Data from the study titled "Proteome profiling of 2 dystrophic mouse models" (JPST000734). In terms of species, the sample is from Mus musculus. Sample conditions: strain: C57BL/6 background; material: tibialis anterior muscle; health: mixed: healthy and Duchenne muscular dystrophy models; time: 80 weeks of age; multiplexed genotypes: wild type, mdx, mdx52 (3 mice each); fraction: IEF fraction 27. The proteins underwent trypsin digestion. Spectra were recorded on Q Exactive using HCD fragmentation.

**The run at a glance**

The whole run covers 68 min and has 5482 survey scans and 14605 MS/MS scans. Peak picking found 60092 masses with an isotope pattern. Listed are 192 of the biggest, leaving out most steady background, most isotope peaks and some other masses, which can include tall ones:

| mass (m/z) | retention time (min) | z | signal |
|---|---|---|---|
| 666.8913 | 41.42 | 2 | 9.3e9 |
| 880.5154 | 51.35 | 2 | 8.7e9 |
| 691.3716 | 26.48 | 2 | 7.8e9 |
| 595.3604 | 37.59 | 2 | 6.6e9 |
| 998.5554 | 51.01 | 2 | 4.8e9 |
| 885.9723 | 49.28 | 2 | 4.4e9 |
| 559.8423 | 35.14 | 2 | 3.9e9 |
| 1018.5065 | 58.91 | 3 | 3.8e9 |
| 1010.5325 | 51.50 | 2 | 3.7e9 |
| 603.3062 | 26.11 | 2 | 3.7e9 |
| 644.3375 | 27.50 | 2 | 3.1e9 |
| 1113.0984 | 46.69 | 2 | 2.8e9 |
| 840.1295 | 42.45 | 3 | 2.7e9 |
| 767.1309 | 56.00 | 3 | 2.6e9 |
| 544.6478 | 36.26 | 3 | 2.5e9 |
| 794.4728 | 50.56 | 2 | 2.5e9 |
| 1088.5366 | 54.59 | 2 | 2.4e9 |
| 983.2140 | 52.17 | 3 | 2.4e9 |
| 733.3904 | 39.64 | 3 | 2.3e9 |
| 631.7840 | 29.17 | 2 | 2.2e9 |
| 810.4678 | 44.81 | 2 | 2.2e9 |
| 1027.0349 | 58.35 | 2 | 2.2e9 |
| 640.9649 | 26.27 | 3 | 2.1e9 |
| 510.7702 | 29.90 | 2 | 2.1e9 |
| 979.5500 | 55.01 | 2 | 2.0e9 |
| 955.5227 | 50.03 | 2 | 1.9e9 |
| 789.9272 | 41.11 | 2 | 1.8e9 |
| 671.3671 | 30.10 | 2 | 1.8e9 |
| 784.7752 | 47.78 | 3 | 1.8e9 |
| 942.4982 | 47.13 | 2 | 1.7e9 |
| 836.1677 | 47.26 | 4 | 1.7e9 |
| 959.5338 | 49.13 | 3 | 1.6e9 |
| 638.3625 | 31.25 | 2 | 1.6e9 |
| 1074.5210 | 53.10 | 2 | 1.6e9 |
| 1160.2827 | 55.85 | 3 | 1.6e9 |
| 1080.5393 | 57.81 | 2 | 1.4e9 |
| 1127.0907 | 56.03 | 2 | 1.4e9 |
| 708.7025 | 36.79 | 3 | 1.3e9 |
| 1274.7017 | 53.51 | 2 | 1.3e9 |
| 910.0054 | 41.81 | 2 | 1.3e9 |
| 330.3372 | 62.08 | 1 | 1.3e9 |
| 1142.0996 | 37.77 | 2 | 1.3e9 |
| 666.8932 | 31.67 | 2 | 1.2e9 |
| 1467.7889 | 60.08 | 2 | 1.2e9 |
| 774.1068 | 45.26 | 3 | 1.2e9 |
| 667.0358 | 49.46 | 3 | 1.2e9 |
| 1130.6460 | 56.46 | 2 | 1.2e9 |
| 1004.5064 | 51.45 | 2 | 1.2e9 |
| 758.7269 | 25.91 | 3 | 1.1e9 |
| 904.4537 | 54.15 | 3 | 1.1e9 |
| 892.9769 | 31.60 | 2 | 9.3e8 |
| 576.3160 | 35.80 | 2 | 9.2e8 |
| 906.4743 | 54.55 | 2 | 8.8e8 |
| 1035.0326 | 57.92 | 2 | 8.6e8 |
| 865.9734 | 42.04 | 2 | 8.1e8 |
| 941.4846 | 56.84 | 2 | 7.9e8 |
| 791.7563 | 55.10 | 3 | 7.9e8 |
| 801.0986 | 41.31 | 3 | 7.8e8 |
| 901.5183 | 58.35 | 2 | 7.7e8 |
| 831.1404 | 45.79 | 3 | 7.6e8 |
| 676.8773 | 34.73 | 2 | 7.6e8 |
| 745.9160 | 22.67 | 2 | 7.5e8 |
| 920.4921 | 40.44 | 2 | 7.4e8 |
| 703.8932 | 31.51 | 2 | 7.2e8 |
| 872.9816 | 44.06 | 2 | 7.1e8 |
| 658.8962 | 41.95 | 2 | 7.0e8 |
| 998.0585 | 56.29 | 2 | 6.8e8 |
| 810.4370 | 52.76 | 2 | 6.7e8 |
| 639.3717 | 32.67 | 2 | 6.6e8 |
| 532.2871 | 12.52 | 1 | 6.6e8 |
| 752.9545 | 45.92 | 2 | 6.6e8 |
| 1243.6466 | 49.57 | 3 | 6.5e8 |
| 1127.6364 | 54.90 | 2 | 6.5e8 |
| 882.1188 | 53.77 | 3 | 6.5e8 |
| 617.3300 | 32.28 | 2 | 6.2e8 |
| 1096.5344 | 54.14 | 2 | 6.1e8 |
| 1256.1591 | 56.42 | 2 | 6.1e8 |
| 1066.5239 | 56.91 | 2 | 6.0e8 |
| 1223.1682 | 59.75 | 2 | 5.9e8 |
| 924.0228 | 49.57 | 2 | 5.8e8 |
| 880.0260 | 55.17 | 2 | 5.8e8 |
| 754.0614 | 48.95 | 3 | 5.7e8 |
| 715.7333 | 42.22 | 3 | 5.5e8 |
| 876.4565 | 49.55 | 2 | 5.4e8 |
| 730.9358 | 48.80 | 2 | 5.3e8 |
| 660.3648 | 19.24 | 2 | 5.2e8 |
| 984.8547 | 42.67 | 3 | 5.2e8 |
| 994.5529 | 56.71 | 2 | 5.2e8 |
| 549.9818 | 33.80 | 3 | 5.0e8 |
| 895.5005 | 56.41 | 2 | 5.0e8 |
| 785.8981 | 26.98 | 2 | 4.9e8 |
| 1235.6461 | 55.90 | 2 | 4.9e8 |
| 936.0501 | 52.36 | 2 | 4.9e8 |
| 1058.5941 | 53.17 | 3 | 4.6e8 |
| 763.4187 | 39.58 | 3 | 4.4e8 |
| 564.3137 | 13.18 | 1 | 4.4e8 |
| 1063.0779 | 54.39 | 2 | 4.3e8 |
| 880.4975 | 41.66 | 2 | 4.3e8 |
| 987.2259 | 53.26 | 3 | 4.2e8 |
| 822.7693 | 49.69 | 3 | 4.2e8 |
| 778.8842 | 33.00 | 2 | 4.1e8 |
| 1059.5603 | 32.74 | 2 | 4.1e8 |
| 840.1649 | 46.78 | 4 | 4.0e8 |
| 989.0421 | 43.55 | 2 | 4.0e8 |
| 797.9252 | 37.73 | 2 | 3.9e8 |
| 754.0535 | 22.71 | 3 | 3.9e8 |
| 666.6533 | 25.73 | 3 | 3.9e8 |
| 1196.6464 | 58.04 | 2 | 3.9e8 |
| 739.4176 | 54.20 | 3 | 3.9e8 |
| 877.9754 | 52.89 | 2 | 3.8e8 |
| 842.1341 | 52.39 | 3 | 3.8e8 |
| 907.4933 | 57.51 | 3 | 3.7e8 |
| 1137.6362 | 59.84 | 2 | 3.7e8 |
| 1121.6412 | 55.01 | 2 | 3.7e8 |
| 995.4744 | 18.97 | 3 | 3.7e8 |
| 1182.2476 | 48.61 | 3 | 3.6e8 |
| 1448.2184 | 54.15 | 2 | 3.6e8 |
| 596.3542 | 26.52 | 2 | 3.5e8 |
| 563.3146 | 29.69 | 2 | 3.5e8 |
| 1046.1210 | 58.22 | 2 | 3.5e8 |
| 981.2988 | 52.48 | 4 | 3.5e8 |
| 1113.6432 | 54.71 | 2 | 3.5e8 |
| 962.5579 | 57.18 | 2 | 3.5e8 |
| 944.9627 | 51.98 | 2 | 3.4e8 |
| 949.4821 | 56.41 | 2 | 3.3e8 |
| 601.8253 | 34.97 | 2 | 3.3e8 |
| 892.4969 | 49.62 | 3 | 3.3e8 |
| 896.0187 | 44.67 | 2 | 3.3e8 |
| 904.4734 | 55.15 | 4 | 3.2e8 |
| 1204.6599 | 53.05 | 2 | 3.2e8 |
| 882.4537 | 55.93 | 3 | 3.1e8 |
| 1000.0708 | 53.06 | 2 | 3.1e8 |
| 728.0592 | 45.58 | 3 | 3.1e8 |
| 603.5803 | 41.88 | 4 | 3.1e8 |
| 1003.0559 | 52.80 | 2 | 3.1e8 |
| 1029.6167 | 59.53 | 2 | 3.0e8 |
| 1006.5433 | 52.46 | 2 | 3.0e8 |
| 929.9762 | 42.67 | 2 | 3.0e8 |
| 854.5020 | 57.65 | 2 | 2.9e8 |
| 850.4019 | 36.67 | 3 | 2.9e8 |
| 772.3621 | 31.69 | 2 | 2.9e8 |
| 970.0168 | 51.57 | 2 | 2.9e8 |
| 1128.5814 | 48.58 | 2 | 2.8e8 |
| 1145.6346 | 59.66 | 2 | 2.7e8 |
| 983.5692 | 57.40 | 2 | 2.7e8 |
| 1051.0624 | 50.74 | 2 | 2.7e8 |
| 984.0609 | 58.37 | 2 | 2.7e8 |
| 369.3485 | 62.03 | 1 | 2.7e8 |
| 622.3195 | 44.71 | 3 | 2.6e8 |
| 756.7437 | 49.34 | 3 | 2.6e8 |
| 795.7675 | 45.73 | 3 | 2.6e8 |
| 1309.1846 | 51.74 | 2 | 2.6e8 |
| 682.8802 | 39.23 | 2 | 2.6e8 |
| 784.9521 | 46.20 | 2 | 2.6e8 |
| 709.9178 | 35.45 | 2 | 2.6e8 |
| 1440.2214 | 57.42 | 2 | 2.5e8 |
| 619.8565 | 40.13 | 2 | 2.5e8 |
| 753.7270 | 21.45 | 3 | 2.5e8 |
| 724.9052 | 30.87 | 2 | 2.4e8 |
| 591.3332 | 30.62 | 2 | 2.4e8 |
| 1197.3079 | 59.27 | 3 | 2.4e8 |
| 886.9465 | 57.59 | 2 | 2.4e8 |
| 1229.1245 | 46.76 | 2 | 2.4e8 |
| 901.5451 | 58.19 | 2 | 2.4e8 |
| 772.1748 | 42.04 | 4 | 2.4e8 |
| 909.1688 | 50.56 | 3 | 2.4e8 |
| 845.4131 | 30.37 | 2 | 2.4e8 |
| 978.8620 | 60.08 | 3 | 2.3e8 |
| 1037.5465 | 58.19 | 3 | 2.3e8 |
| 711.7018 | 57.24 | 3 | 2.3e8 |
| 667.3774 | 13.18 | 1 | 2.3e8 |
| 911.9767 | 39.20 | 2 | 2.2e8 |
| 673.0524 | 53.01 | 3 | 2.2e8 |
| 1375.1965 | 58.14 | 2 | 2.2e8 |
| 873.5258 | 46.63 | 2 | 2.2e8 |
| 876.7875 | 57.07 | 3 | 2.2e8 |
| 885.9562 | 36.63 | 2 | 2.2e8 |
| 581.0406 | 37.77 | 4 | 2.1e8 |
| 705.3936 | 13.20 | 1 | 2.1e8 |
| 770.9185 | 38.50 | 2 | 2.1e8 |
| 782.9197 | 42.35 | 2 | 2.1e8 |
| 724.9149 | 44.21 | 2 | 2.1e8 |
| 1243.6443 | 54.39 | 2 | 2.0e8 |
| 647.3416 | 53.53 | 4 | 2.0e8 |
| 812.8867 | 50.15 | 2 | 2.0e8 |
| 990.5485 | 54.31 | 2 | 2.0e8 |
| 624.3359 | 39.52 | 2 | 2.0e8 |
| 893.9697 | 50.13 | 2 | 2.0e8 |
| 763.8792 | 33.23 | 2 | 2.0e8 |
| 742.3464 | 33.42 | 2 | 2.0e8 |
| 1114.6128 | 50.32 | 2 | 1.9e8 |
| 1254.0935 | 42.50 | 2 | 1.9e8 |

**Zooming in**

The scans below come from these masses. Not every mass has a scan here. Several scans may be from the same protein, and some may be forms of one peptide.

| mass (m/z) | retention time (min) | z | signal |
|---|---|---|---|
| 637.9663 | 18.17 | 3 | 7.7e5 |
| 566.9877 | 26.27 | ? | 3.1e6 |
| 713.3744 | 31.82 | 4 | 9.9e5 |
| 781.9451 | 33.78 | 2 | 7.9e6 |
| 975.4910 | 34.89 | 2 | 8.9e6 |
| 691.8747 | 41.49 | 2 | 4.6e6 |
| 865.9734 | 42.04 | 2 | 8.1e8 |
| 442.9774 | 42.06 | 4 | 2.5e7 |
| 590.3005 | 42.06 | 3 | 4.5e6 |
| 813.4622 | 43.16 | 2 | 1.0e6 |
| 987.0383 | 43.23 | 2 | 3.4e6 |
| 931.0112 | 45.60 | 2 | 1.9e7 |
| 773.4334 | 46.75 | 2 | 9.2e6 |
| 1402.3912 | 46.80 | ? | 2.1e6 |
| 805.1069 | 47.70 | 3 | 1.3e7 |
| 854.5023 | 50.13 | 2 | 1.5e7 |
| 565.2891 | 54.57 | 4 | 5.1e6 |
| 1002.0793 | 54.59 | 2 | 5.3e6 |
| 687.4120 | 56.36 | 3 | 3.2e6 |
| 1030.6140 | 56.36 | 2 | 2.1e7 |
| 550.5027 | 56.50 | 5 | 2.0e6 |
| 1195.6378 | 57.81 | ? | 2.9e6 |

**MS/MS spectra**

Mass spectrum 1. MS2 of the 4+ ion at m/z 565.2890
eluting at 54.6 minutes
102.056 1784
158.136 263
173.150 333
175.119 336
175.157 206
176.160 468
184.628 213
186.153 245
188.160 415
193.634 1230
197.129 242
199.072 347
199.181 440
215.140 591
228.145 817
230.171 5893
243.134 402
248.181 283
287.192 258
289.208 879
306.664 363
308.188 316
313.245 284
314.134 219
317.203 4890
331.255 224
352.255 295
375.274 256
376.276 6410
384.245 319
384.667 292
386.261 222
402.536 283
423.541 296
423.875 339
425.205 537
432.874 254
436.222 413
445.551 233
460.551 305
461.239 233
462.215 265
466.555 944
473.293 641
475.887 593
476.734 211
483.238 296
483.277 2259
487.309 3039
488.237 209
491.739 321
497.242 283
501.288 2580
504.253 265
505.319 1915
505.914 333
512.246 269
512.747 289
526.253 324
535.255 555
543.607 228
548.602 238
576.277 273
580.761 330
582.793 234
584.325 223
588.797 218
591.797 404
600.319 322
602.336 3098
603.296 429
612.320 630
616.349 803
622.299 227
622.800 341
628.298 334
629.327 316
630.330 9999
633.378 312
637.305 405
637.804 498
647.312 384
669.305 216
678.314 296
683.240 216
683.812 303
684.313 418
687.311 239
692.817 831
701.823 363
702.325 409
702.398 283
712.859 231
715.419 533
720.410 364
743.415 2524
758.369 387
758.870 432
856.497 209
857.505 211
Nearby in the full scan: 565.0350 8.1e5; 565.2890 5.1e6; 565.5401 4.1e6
Likeliest peptide: (tmt)-SPSELLEIC(cam)ELSQEK(tmt), carrying a calcium ion in place of two protons (+37.947 Da) at an undetermined site
How sure: 90%
Assignments: 630.330 (b4) | 376.276 (y1) | 230.171 (intact tag) | 317.203 (b1) | 602.336 (a4) | 487.309 (y2-H2O) | 501.288 (b3) | 743.415 (b5) | 483.277 (b3-H2O) | 505.319 (y2) | 102.056 (imm. E) | 289.208 (a1) | 692.817 (y9-H2O++) | 616.349 (y3-NH3) | 473.293 (a3) | 612.320 (b4-H2O) | 215.140 (internal-EL-CO) | 715.419 (a5) | 637.804 (y8++ iso1) | 758.870 (y10++ iso1) | 702.325 (y9++ iso1) | 637.305 (y8++) | 243.134 (internal-EL) | 758.369 (y10++) | 720.410 (y4) | 701.823 (y9++) | 628.298 (y8-H2O++) | 580.761 (y7++) | 491.739 (y6-H2O++) | 308.188 (y3-H2O++) | 633.378 (y3) | 702.398 (y4-H2O) | 386.261 (a2) | 314.134 (internal-PSE) | 857.505 (b6 iso1) | 856.497 (b6)

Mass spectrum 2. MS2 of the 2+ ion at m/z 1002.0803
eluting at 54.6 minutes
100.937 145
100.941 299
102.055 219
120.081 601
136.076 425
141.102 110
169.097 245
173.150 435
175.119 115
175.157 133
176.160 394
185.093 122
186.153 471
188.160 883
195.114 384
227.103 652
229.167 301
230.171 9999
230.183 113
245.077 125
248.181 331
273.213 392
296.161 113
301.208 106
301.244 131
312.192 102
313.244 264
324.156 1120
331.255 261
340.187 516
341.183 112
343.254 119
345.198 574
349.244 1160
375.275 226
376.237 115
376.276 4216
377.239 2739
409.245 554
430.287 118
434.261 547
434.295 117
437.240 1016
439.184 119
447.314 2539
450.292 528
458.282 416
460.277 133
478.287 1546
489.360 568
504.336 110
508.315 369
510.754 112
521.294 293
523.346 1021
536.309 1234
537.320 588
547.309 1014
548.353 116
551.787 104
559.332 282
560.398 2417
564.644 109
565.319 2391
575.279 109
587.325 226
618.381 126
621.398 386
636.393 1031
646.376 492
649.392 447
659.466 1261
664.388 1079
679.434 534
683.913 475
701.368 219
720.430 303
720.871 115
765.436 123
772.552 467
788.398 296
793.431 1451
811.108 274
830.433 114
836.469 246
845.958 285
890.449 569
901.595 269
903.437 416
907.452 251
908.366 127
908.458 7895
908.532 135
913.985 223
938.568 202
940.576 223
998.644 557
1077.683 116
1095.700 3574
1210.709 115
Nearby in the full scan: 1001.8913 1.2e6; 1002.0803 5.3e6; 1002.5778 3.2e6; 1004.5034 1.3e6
Likeliest peptide: (tmt)-FTSVEDPPEIVLAK(tmt)
How sure: 99%
Assignments: 230.171 (intact tag) | 908.458 (b6) | 376.276 (y1) | 1095.700 (y8) | 377.239 (b1) | 447.314 (y2) | 560.398 (y3) | 565.319 (b3) | 478.287 (b2) | 793.431 (b5) | 659.466 (y4) | 536.309 (internal-PPEIV) | 349.244 (a1) | 324.156 (internal-PPE) | 664.388 (b4) | 636.393 (a4) | 437.240 (internal-PPEI) | 547.309 (b3-H2O) | 227.103 (internal-PE) | 120.081 (imm. F) | 537.320 (a3) | 890.449 (b6-H2O) | 998.644 (y7) | 450.292 (a2) | 340.187 (internal-PEI) | 646.376 (b4-H2O) | 772.552 (y5) | 649.392 (internal-PPEIVL) | 195.114 (internal-PP) | 901.595 (y6) | 102.055 (imm. E) | 460.277 (b2-H2O) | 245.077 (internal-ED) | 765.436 (a5) | 439.184 (internal-EDPP) | 430.287 (y2-NH3) | 548.353 (y8++) | 1077.683 (y8-H2O)

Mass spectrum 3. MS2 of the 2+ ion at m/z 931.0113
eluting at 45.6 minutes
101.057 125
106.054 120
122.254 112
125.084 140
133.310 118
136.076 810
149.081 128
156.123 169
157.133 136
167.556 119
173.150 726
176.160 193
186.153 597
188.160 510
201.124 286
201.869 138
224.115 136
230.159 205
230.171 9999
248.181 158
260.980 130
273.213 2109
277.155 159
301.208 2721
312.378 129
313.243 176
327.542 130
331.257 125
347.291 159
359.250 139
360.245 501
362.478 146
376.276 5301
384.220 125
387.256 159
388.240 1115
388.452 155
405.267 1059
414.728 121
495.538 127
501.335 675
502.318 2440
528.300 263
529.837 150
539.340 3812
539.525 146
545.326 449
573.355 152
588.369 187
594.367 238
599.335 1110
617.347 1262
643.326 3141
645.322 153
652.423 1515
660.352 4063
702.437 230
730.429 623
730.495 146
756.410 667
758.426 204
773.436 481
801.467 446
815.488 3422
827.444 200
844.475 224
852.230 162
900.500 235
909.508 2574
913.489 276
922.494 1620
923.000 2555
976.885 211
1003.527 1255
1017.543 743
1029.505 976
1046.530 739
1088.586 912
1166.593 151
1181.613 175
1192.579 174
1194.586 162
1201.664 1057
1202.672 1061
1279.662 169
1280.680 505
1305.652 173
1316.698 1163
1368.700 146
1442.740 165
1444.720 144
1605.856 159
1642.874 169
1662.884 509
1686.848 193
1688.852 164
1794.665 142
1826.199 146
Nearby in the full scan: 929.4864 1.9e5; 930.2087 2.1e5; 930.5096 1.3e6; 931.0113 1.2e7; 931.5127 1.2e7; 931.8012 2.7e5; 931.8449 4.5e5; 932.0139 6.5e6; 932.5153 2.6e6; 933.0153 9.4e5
Likeliest peptide: (tmt)-ASR(cit)DIASDYLYK(tmt)
How sure: 85%
Assignments: 230.171 (intact tag) | 376.276 (y1) | 660.352 (b4) | 539.340 (y2) | 815.488 (y4) | 643.326 (b4-NH3) | 301.208 (b1) | 923.000 (p-NH3++ iso1) | 273.213 (a1) | 922.494 (p-NH3++) | 652.423 (y3) | 1316.698 (y9) | 388.240 (b2) | 1202.672 (y8 iso1) | 1201.664 (y8) | 1029.505 (b8-NH3) | 1088.586 (y7) | 136.076 (imm. Y) | 1017.543 (y6) | 1046.530 (b8) | 756.410 (b5-NH3) | 360.245 (a2) | 773.436 (b5) | 545.326 (b3) | 913.489 (b7-H2O) | 528.300 (b3-NH3) | 844.475 (b6) | 827.444 (b6-NH3) | 1192.579 (b9-NH3) | 1305.652 (b10-NH3) | 277.155 (internal-YL) | 359.250 (y1-NH3)

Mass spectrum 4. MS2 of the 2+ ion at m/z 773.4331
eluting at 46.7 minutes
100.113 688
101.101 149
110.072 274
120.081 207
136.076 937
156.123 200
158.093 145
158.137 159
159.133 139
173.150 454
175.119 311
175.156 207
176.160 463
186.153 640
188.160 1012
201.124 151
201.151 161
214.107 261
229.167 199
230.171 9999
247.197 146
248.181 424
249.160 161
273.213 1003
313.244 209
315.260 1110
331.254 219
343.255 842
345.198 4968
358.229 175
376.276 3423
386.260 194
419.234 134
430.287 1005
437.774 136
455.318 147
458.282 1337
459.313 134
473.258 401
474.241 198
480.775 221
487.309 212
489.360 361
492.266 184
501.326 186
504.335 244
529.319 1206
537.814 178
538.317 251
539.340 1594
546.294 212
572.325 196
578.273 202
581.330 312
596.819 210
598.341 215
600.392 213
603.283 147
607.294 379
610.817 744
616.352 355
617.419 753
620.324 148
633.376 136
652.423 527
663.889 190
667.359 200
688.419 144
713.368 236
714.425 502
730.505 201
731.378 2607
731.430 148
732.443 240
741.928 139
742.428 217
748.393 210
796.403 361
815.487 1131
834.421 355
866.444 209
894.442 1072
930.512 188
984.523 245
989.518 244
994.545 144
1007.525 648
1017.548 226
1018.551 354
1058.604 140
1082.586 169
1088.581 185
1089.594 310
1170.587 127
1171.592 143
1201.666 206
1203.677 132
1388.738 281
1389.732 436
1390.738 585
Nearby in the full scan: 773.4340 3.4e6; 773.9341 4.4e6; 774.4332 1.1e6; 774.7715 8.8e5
Compared with scan 3, the neutral mass is about 315.16 Da lighter. Recurring here: that scan's y1, y2, y3, y4, y6, y7 and y8. Shifted by that mass: that scan's b4 to 345.198 (b1 here), b5 to 458.282 (b2 here), b6 to 529.319 (b3 here), b8 to 731.378 (b5 here).
Likeliest peptide: (tmt)-DIASDYLYK(tmt)
How sure: 99%
Assignments: 230.171 (intact tag) | 345.198 (b1) | 376.276 (y1) | 731.378 (b5) | 539.340 (y2) | 458.282 (b2) | 529.319 (b3) | 815.487 (y4) | 894.442 (b6) | 430.287 (a2) | 136.076 (imm. Y) | 1007.525 (b7) | 652.423 (y3) | 616.352 (b4) | 989.518 (b7-H2O) | 713.368 (b5-H2O) | 1017.548 (y6) | 598.341 (b4-H2O) | 866.444 (a6) | 1201.666 (y8) | 930.512 (y5) | 501.326 (a3) | 1088.581 (y7) | 1171.592 (b8 iso1) | 1170.587 (b8)

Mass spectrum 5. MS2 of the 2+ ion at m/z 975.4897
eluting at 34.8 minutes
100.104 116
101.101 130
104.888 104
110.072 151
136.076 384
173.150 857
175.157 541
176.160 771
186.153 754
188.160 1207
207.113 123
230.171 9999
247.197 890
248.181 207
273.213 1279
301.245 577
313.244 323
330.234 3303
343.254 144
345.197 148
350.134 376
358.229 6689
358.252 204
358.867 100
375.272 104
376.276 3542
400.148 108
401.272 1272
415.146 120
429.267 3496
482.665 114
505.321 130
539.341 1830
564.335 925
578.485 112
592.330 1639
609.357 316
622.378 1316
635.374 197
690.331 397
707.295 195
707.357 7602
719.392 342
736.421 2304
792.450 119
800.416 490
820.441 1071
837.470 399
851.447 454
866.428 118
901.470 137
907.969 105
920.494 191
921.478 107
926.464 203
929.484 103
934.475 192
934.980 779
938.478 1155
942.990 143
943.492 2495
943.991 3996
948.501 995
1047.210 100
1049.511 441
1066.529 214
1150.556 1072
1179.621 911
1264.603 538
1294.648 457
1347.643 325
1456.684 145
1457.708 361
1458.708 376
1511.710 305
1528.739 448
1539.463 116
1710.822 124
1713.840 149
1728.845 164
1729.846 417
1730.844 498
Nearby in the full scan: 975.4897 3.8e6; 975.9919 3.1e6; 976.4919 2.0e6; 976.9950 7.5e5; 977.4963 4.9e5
Likeliest peptide: (tmt)-QAYDLQSDNM(ox)YK(tmt)
How sure: 99%
Assignments: 230.171 (intact tag) | 707.357 (b4) | 358.229 (b1) | 943.991 (p-CH4SO++ iso1) | 376.276 (y1) | 429.267 (b2) | 330.234 (a1) | 943.492 (p-CH4SO++) | 736.421 (y4-CH4SO) | 539.341 (y2) | 592.330 (b3) | 622.378 (y3-CH4SO) | 401.272 (a2) | 938.478 (y6-CH4SO) | 1150.556 (b8) | 820.441 (b5) | 948.501 (b6) | 564.335 (a3) | 1179.621 (y8-CH4SO) | 1264.603 (b9) | 800.416 (y4) | 1294.648 (y9-CH4SO) | 851.447 (y5-CH4SO) | 690.331 (b4-NH3) | 136.076 (imm. Y) | 350.134 (internal-AYD) | 1458.708 (y10-CH4SO iso1) | 1457.708 (y10-CH4SO) | 1347.643 (b10-CH4SO) | 792.450 (a5)

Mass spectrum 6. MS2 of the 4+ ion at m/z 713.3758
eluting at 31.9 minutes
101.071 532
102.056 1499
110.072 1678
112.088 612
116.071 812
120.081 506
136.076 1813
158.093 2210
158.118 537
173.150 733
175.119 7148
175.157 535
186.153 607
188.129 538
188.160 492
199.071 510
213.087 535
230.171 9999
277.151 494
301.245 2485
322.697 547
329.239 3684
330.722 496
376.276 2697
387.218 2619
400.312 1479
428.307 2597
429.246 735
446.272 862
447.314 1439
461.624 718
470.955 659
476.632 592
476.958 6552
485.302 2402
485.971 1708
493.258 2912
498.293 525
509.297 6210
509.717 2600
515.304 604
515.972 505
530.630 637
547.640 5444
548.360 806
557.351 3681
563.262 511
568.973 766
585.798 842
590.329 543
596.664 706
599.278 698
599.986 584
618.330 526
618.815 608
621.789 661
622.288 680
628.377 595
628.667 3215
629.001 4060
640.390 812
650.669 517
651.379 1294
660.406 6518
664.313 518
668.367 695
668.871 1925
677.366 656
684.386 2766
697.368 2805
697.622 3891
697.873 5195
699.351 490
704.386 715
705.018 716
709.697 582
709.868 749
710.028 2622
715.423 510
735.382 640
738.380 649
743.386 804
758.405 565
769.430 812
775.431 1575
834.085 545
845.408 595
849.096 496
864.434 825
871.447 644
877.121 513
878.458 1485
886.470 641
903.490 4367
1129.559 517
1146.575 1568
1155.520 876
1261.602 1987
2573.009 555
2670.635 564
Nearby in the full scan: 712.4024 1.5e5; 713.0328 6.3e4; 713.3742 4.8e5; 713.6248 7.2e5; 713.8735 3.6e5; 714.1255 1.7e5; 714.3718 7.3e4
Likeliest peptide: (tmt)-VVEM(ox)EQK(tmt)RN(deam)DQDQDTITGLR
How sure: 50%
Also possible: (tmt)-VVEM(ox)EQK(tmt)RNDQDQDTITGLR as its M+1 isotope (confidence 35%); (tmt)-VVEM(ox)EQ(deam)K(tmt)RNDQDQDTITGLR (confidence 10%)
The extra dalton could be deamidation or an isotope peak.
Assignments (top candidate): 230.171 (intact tag) | 175.119 (y1) | 660.406 (y6) | 903.490 (y8) | 329.239 (b1) | 557.351 (b3) | 428.307 (b2) | 301.245 (a1) | 158.093 (y1-NH3) | 1261.602 (y11) | 775.431 (y7) | 1146.575 (y10) | 102.056 (imm. E) | 400.312 (a2) | 446.272 (y4) | 640.390 (b4-CH4SO) | 769.430 (b5-CH4SO) | 568.973 (b10+++) | 429.246 (y4-NH3) | 704.386 (b4) | 886.470 (y8-NH3) | 530.630 (b9+++) | 112.088 (imm. R-NH3) | 758.405 (y7-NH3) | 101.071 (imm. Q) | 1129.559 (y10-NH3)

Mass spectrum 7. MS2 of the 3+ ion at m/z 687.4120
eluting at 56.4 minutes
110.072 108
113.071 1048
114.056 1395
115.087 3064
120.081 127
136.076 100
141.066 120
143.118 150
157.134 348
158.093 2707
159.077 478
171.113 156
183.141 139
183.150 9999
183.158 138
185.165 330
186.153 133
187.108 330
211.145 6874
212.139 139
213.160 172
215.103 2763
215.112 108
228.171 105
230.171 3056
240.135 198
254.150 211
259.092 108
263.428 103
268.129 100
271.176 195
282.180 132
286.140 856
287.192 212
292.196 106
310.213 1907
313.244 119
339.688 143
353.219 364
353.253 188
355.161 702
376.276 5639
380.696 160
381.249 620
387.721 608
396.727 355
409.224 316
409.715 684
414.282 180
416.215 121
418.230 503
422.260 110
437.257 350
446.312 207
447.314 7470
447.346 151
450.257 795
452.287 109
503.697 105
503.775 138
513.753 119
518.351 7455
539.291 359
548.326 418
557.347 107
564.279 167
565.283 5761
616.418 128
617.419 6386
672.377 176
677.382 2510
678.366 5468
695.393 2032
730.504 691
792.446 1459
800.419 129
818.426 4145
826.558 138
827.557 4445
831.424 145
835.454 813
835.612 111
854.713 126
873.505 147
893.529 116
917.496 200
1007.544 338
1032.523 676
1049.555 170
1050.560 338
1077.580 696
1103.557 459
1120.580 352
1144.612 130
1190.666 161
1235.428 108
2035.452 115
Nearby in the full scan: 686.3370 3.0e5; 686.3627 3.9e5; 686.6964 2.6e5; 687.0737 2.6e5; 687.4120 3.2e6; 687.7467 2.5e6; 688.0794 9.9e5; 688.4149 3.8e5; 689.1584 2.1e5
Likeliest peptide: (tmt)-GYDLR(cit)VDAIPIVAAK(tmt)
How sure: 90%
Assignments: 183.150 (internal-IP-CO) | 447.314 (y2) | 518.351 (y3) | 211.145 (internal-IP) | 617.419 (y4) | 565.283 (b3) | 376.276 (y1) | 678.366 (b4) | 827.557 (y6) | 818.426 (b5-NH3) | 230.171 (intact tag) | 215.103 (internal-VD) | 310.213 (internal-PIV) | 286.140 (internal-VDA) | 835.454 (b5) | 450.257 (b2) | 730.504 (y5) | 409.715 (b5-NH3++) | 1032.523 (b7-NH3) | 381.249 (internal-PIVA) | 418.230 (b5++) | 1103.557 (b8-NH3) | 1120.580 (b8) | 187.108 (internal-VD-CO) | 185.165 (internal-IV-CO) | 409.224 (b5-H2O++) | 287.192 (b1) | 917.496 (b6-NH3) | 271.176 (internal-LR(cit)) | 414.282 (y6++) | 213.160 (internal-IV) | 1049.555 (b7) | 171.113 (internal-VA) | 143.118 (internal-VA-CO) | 282.180 (internal-AIP) | 422.260 (a2) | 452.287 (internal-PIVAA) | 136.076 (imm. Y)

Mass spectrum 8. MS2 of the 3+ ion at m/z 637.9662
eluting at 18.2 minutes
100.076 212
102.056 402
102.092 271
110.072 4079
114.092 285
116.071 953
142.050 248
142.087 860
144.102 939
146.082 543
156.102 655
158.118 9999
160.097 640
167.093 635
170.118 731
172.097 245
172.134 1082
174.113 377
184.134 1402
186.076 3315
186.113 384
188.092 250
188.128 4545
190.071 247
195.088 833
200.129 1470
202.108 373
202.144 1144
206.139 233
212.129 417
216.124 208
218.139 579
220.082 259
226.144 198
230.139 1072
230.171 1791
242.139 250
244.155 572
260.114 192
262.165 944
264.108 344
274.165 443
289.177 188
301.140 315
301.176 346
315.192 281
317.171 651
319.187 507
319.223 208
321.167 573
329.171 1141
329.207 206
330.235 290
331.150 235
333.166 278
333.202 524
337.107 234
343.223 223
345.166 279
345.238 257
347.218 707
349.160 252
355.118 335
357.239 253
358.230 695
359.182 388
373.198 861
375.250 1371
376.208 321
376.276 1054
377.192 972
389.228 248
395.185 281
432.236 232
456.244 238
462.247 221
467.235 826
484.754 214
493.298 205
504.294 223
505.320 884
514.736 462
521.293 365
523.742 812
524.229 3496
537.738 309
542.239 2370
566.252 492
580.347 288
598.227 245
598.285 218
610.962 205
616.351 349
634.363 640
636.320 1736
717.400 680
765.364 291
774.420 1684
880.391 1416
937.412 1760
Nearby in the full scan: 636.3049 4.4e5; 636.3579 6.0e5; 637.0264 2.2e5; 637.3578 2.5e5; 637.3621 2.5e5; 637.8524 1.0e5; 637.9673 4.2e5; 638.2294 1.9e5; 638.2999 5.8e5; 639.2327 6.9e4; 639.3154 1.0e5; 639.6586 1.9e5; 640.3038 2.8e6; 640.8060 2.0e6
Likeliest peptide: (tmt)-QYDEDGHGM(ox)EEK(tmt)
How sure: 99%
Assignments: 110.072 (imm. H) | 230.171 (intact tag) | 937.412 (b6) | 636.320 (b3) | 774.420 (y5-CH4SO) | 880.391 (b5) | 376.276 (y1) | 505.320 (y2) | 358.230 (b1) | 717.400 (y4-CH4SO) | 634.363 (y3) | 566.252 (b8++) | 102.056 (imm. E) | 521.293 (b2) | 616.351 (y3-H2O) | 537.738 (b7++) | 765.364 (b4) | 330.235 (a1) | 493.298 (a2)

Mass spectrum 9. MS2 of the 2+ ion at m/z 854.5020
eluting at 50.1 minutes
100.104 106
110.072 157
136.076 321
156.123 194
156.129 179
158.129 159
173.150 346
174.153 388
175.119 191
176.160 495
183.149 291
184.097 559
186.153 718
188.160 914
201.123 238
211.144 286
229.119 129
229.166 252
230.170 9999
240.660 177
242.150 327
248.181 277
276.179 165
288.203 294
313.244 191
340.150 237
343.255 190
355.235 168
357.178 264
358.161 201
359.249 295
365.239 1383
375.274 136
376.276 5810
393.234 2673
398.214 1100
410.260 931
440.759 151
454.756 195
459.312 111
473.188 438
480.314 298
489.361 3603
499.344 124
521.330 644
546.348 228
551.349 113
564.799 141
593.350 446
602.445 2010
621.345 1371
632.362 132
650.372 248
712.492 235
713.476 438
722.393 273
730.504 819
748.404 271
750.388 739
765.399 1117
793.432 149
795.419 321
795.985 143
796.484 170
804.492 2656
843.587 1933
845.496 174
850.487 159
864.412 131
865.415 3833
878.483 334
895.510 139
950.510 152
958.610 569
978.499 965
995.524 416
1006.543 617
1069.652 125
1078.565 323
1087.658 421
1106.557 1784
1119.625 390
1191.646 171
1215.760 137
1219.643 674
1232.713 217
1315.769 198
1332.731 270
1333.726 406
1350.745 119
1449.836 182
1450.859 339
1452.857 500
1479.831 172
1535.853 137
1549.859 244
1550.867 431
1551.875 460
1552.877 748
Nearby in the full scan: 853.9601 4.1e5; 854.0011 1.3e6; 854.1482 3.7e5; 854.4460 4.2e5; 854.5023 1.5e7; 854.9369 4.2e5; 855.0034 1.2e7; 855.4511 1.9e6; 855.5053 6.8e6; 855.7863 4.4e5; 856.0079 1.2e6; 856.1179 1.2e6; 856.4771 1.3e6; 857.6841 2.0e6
Likeliest peptide: (tmt)-YK(succ)EDLQILK(tmt)
How sure: 90%
Assignments: 230.170 (intact tag) | 376.276 (y1) | 865.415 (b4) | 489.361 (y2) | 393.234 (b1) | 602.445 (y3) | 843.587 (y5) | 1106.557 (b6) | 365.239 (a1) | 621.345 (b2) | 978.499 (b5) | 730.504 (y4) | 750.388 (b3) | 1219.643 (b7) | 958.610 (y6) | 593.350 (a2) | 473.188 (internal-K(succ)ED) | 713.476 (y4-NH3) | 1087.658 (y7) | 1333.726 (b8 iso1) | 242.150 (internal-LQ) | 1078.565 (a6) | 136.076 (imm. Y) | 359.249 (y1-NH3) | 722.393 (a3) | 1332.731 (b8) | 357.178 (internal-DLQ) | 201.123 (internal-DL-CO) | 340.150 (internal-K(succ)E-H2O) | 712.492 (y4-H2O) | 358.161 (internal-K(succ)E) | 1315.769 (y8) | 845.496 (p-H2O++) | 1191.646 (a7) | 355.235 (internal-LQI) | 950.510 (a5) | 229.119 (internal-DL) | 1069.652 (y7-H2O)

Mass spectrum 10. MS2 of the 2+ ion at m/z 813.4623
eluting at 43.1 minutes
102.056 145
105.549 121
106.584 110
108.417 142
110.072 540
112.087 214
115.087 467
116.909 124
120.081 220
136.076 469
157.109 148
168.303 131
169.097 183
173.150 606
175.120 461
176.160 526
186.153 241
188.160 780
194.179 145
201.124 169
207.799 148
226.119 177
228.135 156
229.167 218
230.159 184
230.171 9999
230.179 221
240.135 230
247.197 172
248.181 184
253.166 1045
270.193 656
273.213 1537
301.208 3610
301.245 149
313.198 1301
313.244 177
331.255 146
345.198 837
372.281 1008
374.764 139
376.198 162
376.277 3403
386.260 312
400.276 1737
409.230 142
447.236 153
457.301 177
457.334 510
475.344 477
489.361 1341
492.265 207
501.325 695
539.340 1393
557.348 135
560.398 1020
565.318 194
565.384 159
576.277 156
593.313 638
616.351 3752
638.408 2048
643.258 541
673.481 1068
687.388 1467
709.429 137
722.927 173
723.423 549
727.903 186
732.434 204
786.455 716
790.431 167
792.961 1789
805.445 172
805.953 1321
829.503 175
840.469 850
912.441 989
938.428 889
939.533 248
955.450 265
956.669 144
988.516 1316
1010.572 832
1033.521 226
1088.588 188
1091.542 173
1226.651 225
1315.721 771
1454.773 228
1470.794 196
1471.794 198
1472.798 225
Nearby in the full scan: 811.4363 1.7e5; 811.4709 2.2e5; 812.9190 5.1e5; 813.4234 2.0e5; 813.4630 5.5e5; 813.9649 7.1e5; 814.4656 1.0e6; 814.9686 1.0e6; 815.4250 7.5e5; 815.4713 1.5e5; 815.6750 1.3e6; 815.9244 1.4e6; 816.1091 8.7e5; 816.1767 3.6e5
Likeliest peptide: (tmt)-AVTDAVSDVK(tmt)Y
How sure: 99%
Assignments: 230.171 (intact tag) | 616.351 (b4) | 301.208 (b1) | 638.408 (y3) | 400.276 (b2) | 273.213 (a1) | 687.388 (b5) | 539.340 (y2) | 988.516 (b8) | 372.281 (a2) | 840.469 (y5) | 1010.572 (y7) | 786.455 (b6) | 501.325 (b3) | 136.076 (imm. Y) | 939.533 (y6) | 1226.651 (y9) | 722.927 (b10++)

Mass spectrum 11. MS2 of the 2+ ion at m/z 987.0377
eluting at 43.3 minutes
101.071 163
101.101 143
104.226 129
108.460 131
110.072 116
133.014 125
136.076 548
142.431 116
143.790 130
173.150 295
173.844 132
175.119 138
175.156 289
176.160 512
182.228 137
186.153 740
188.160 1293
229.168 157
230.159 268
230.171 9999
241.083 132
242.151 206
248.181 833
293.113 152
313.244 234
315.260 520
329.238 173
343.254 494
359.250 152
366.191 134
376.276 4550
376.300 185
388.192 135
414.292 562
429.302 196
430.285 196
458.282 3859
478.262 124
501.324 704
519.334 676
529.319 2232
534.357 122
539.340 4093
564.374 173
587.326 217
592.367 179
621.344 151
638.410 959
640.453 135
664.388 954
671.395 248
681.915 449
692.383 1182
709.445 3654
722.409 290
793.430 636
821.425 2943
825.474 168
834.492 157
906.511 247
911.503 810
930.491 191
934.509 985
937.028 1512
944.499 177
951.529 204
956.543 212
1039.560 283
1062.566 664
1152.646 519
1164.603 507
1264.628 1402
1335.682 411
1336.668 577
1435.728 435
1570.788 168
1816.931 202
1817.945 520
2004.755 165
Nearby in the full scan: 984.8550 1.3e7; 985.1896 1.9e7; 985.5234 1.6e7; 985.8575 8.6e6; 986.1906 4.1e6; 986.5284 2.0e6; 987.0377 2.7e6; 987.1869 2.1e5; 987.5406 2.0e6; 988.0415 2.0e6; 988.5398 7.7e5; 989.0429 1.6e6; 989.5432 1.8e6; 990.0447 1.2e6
Likeliest peptide: (tmt)-K(succ)AYELQSDAVYK(tmt)
How sure: 90%
Assignments: 230.171 (intact tag) | 376.276 (y1) | 539.340 (y2) | 458.282 (b1) | 709.445 (y4) | 821.425 (b4) | 529.319 (b2) | 1264.628 (b8) | 692.383 (b3) | 934.509 (b5) | 638.410 (y3) | 664.388 (a3) | 911.503 (y6) | 501.324 (a2) | 1062.566 (b6) | 793.430 (a4) | 136.076 (imm. Y) | 1152.646 (y8) | 1039.560 (y7) | 906.511 (a5) | 242.151 (internal-LQ) | 430.285 (a1) | 101.071 (imm. Q) | 359.250 (y1-NH3) | 293.113 (internal-YE)

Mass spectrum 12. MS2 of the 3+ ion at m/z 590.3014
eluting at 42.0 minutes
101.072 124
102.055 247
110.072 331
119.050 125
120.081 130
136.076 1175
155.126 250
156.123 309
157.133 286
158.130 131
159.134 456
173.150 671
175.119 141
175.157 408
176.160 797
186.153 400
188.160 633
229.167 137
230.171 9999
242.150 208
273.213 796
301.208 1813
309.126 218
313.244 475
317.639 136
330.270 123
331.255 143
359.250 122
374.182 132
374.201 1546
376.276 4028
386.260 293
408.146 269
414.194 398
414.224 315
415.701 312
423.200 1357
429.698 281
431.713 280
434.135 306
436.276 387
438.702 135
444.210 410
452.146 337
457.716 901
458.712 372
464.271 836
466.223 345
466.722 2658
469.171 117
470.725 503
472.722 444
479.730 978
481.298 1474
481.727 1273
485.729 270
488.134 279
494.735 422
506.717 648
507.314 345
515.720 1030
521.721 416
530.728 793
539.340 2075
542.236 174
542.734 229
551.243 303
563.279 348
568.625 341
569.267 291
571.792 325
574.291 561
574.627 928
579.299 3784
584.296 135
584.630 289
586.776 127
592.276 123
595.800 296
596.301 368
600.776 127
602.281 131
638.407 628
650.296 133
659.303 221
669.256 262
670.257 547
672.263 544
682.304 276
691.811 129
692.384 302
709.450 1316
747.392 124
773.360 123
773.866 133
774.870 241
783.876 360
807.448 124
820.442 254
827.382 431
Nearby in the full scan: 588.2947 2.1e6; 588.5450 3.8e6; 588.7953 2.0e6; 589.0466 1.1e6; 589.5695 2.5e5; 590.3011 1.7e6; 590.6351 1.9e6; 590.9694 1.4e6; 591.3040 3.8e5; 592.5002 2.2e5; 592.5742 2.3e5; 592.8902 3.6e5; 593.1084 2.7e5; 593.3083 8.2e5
Likeliest peptide: (tmt)-AYDLQSDAVYK(tmt) with a calcium ion in place of two protons (+37.947 Da) (unlocalised)
How sure: 90%
Assignments: 230.171 (intact tag) | 376.276 (y1) | 579.299 (b3) | 539.340 (y2) | 301.208 (b1) | 423.200 (y5-NH3++) | 709.450 (y4) | 136.076 (imm. Y) | 464.271 (b2) | 273.213 (a1) | 638.407 (y3) | 444.210 (internal-DLQS) | 436.276 (a2) | 596.301 (y8++ iso1) | 466.223 (y6-H2O++) | 692.384 (b4) | 595.800 (y8++) | 584.630 (p-NH3+++) | 431.713 (y5++) | 820.442 (b5) | 584.296 (p-H2O+++) | 101.072 (imm. Q) | 359.250 (y1-NH3)

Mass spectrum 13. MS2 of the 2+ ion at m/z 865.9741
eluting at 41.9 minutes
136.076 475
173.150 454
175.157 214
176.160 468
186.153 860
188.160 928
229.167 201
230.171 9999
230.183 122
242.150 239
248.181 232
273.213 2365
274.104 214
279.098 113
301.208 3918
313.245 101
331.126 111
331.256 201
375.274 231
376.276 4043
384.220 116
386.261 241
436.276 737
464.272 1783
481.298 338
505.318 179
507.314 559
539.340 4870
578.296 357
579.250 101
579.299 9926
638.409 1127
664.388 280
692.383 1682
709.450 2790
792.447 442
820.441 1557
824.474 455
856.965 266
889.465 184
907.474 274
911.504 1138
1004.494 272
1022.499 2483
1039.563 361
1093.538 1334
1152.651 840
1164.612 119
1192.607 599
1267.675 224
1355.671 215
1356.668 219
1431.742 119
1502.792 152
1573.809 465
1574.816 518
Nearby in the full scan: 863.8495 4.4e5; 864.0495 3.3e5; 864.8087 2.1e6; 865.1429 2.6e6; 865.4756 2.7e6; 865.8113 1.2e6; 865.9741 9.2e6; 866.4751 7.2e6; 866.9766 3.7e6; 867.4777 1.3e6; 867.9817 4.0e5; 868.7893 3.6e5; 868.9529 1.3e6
Relative to scan 12, the neutral mass is about 37.95 Da lighter. Shared peaks include that scan's b2, b3, b4, b5, y1, y2, y3 and y4.
Likeliest peptide: (tmt)-AYDLQSDAVYK(tmt)
How sure: 99%
Assignments: 230.171 (intact tag) | 579.299 (b3) | 539.340 (y2) | 376.276 (y1) | 301.208 (b1) | 709.450 (y4) | 1022.499 (b7) | 273.213 (a1) | 464.272 (b2) | 692.383 (b4) | 820.441 (b5) | 1093.538 (b8) | 911.504 (y6) | 638.409 (y3) | 1152.651 (y8) | 436.276 (a2) | 1192.607 (b9) | 136.076 (imm. Y) | 824.474 (y5) | 792.447 (a5) | 1039.563 (y7) | 664.388 (a4) | 907.474 (b6) | 1004.494 (b7-H2O) | 856.965 (p-H2O++) | 242.150 (internal-LQ) | 1267.675 (y9) | 1356.668 (b10 iso1) | 1355.671 (b10) | 274.104 (internal-SDA) | 889.465 (b6-H2O) | 1164.612 (a9) | 279.098 (internal-YD) | 331.126 (internal-QSD)

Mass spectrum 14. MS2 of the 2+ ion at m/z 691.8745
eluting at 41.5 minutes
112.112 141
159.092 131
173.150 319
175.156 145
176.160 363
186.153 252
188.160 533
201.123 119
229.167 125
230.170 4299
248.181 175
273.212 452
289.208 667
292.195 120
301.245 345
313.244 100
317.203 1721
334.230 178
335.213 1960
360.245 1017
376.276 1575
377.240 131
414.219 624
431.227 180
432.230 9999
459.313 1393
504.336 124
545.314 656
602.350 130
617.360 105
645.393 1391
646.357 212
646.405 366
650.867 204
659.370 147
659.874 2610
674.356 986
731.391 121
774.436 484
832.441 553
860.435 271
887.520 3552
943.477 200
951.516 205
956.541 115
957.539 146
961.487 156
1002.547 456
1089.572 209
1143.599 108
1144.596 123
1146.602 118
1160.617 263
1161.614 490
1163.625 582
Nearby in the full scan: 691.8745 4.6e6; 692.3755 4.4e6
Likeliest peptide: (tmt)-SDLEWM(ox)K(tmt)
How sure: 99%
Assignments: 432.230 (b2) | 230.170 (intact tag) | 887.520 (y5-CH4SO) | 659.874 (p-CH4SO++) | 317.203 (b1) | 376.276 (y1) | 459.313 (y2-CH4SO) | 645.393 (y3-CH4SO) | 674.356 (b4) | 289.208 (a1) | 545.314 (b3) | 414.219 (b2-H2O) | 832.441 (a5) | 774.436 (y4-CH4SO) | 1002.547 (y6-CH4SO) | 860.435 (b5) | 646.357 (a4) | 951.516 (y5) | 943.477 (b6-CH4SO) | 159.092 (imm. W)

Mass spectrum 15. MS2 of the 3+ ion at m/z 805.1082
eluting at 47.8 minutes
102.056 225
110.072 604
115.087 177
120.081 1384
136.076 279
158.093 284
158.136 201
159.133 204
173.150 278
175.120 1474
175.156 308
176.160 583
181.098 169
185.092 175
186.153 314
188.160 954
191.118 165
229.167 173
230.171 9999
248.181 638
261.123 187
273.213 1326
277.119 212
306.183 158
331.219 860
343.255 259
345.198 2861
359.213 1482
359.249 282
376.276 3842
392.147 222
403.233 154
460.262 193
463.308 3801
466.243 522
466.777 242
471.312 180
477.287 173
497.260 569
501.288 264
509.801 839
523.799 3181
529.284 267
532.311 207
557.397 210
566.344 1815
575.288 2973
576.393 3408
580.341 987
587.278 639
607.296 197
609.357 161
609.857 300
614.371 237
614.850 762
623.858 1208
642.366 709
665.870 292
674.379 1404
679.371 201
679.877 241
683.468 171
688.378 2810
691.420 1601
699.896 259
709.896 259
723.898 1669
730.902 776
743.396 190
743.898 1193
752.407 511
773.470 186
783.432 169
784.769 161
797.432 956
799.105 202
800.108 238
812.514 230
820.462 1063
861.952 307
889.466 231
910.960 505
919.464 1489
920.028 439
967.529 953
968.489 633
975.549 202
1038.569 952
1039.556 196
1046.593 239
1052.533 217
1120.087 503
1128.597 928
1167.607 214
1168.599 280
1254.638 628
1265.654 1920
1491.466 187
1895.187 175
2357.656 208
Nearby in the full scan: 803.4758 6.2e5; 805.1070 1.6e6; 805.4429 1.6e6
Likeliest peptide: (tmt)-ETDK(tmt)NISEAFEDLSK(tmt)
How sure: 99%
Assignments: 230.171 (intact tag) | 376.276 (y1) | 463.308 (y2) | 576.393 (y3) | 523.799 (b5++) | 575.288 (b3) | 688.378 (b8++) | 723.898 (b9++) | 691.420 (y4) | 919.464 (b12++) | 359.213 (b1) | 120.081 (imm. F) | 623.858 (b7++) | 820.462 (y5) | 580.341 (b6++) | 797.432 (b10++) | 967.529 (y6) | 1038.569 (y7) | 331.219 (a1) | 614.850 (b7-H2O++) | 1254.638 (y9) | 910.960 (b12-NH3++) | 861.952 (b11++) | 359.249 (y1-NH3) | 466.777 (b4++) | 679.877 (b8-H2O++ iso1) | 1046.593 (b5) | 102.056 (imm. E) | 392.147 (internal-FED) | 1167.607 (y8) | 277.119 (internal-FE) | 799.105 (p-H2O+++) | 679.371 (b8-H2O++) | 460.262 (b2)

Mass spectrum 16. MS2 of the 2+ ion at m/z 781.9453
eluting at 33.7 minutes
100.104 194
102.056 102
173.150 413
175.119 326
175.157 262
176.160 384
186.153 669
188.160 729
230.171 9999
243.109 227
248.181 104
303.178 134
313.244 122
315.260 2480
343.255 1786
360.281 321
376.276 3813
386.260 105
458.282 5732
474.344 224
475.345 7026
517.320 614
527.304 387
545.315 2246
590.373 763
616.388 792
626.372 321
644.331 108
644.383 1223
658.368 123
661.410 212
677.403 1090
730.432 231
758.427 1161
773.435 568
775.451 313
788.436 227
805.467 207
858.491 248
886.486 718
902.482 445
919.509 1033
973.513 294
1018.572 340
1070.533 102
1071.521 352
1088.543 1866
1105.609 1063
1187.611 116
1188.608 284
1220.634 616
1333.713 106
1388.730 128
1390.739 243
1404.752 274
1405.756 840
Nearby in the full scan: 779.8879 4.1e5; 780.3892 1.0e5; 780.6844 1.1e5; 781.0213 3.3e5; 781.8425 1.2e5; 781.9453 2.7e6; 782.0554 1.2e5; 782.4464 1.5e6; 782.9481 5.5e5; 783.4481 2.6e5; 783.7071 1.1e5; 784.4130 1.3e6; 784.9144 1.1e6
Likeliest peptide: (tmt)-IN(deam)SVNQSDVK(tmt)
How sure: 99%
Assignments: 230.171 (intact tag) | 475.345 (y2) | 458.282 (b2) | 376.276 (y1) | 315.260 (a1) | 545.315 (b3) | 1088.543 (b8) | 343.255 (b1) | 644.383 (b4) | 758.427 (b5) | 677.403 (y4) | 1105.609 (y8) | 919.509 (y6) | 616.388 (a4) | 590.373 (y3) | 886.486 (b6) | 1220.634 (y9) | 517.320 (a3) | 773.435 (p-NH3++) | 902.482 (y6-NH3) | 527.304 (b3-H2O) | 1071.521 (b8-NH3) | 1018.572 (y7) | 626.372 (b4-H2O) | 973.513 (b7) | 858.491 (a6) | 730.432 (a5) | 788.436 (y5-NH3) | 243.109 (internal-NQ) | 805.467 (y5) | 1187.611 (b9) | 1070.533 (b8-H2O)

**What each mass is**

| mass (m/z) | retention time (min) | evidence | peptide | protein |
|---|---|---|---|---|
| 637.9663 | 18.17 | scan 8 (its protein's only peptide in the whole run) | (tmt)-QYDEDGHGM(ox)EEK(tmt) | Klc4 (rests on one peptide) |
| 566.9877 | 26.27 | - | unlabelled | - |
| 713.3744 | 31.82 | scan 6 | (tmt)-VVEM(ox)EQK(tmt)RN(deam)DQDQDTITGLR (uncertain) | Neb |
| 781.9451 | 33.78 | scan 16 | (tmt)-IN(deam)SVNQSDVK(tmt) | Neb |
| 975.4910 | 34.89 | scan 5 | (tmt)-QAYDLQSDNM(ox)YK(tmt) | Neb |
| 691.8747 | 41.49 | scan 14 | (tmt)-SDLEWM(ox)K(tmt) | Neb |
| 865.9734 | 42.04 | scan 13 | (tmt)-AYDLQSDAVYK(tmt) | Neb |
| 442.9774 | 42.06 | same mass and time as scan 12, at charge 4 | (tmt)-AYDLQSDAVYK(tmt) and a calcium ion in place of two protons (+37.947 Da), position not fixed by the fragments | Neb |
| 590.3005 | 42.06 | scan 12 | (tmt)-AYDLQSDAVYK(tmt) + a calcium ion in place of two protons (+37.947 Da) (site open) | Neb |
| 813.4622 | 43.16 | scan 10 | (tmt)-AVTDAVSDVK(tmt)Y | Neb |
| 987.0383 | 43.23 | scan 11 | (tmt)-K(succ)AYELQSDAVYK(tmt) | Neb |
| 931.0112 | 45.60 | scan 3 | (tmt)-ASR(cit)DIASDYLYK(tmt) | Neb |
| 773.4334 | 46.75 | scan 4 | (tmt)-DIASDYLYK(tmt) | Neb |
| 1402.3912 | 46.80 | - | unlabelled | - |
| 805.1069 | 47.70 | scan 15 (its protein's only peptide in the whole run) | (tmt)-ETDK(tmt)NISEAFEDLSK(tmt) | Vps36 (rests on one peptide) |
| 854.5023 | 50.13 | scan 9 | (tmt)-YK(succ)EDLQILK(tmt) | Neb |
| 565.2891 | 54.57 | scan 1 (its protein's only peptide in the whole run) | (tmt)-SPSELLEIC(cam)ELSQEK(tmt) plus a calcium ion in place of two protons (+37.947 Da), site not determined | Smyd2 (rests on one peptide) |
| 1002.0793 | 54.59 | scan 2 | (tmt)-FTSVEDPPEIVLAK(tmt) | Neb |
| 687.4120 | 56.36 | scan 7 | (tmt)-GYDLR(cit)VDAIPIVAAK(tmt) | Neb |
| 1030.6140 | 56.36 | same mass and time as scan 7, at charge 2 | (tmt)-GYDLR(cit)VDAIPIVAAK(tmt) | Neb |
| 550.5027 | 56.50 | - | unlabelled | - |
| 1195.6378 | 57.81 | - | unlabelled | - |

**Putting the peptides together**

- Scans 2, 3, 4, 5, 6, 7, 9, 10, 11, 12, 13, 14 and 16: 12 peptides of Nebulin (Neb, A0A571BF58). These scans cover residues 2883-2894, 3250-3264, 3856-3866, 4353-4359, 4480-4491, 4826-4837, 5124-5147, 5815-5823, 6050-6060 and 7332-7351 of its 7523 residues.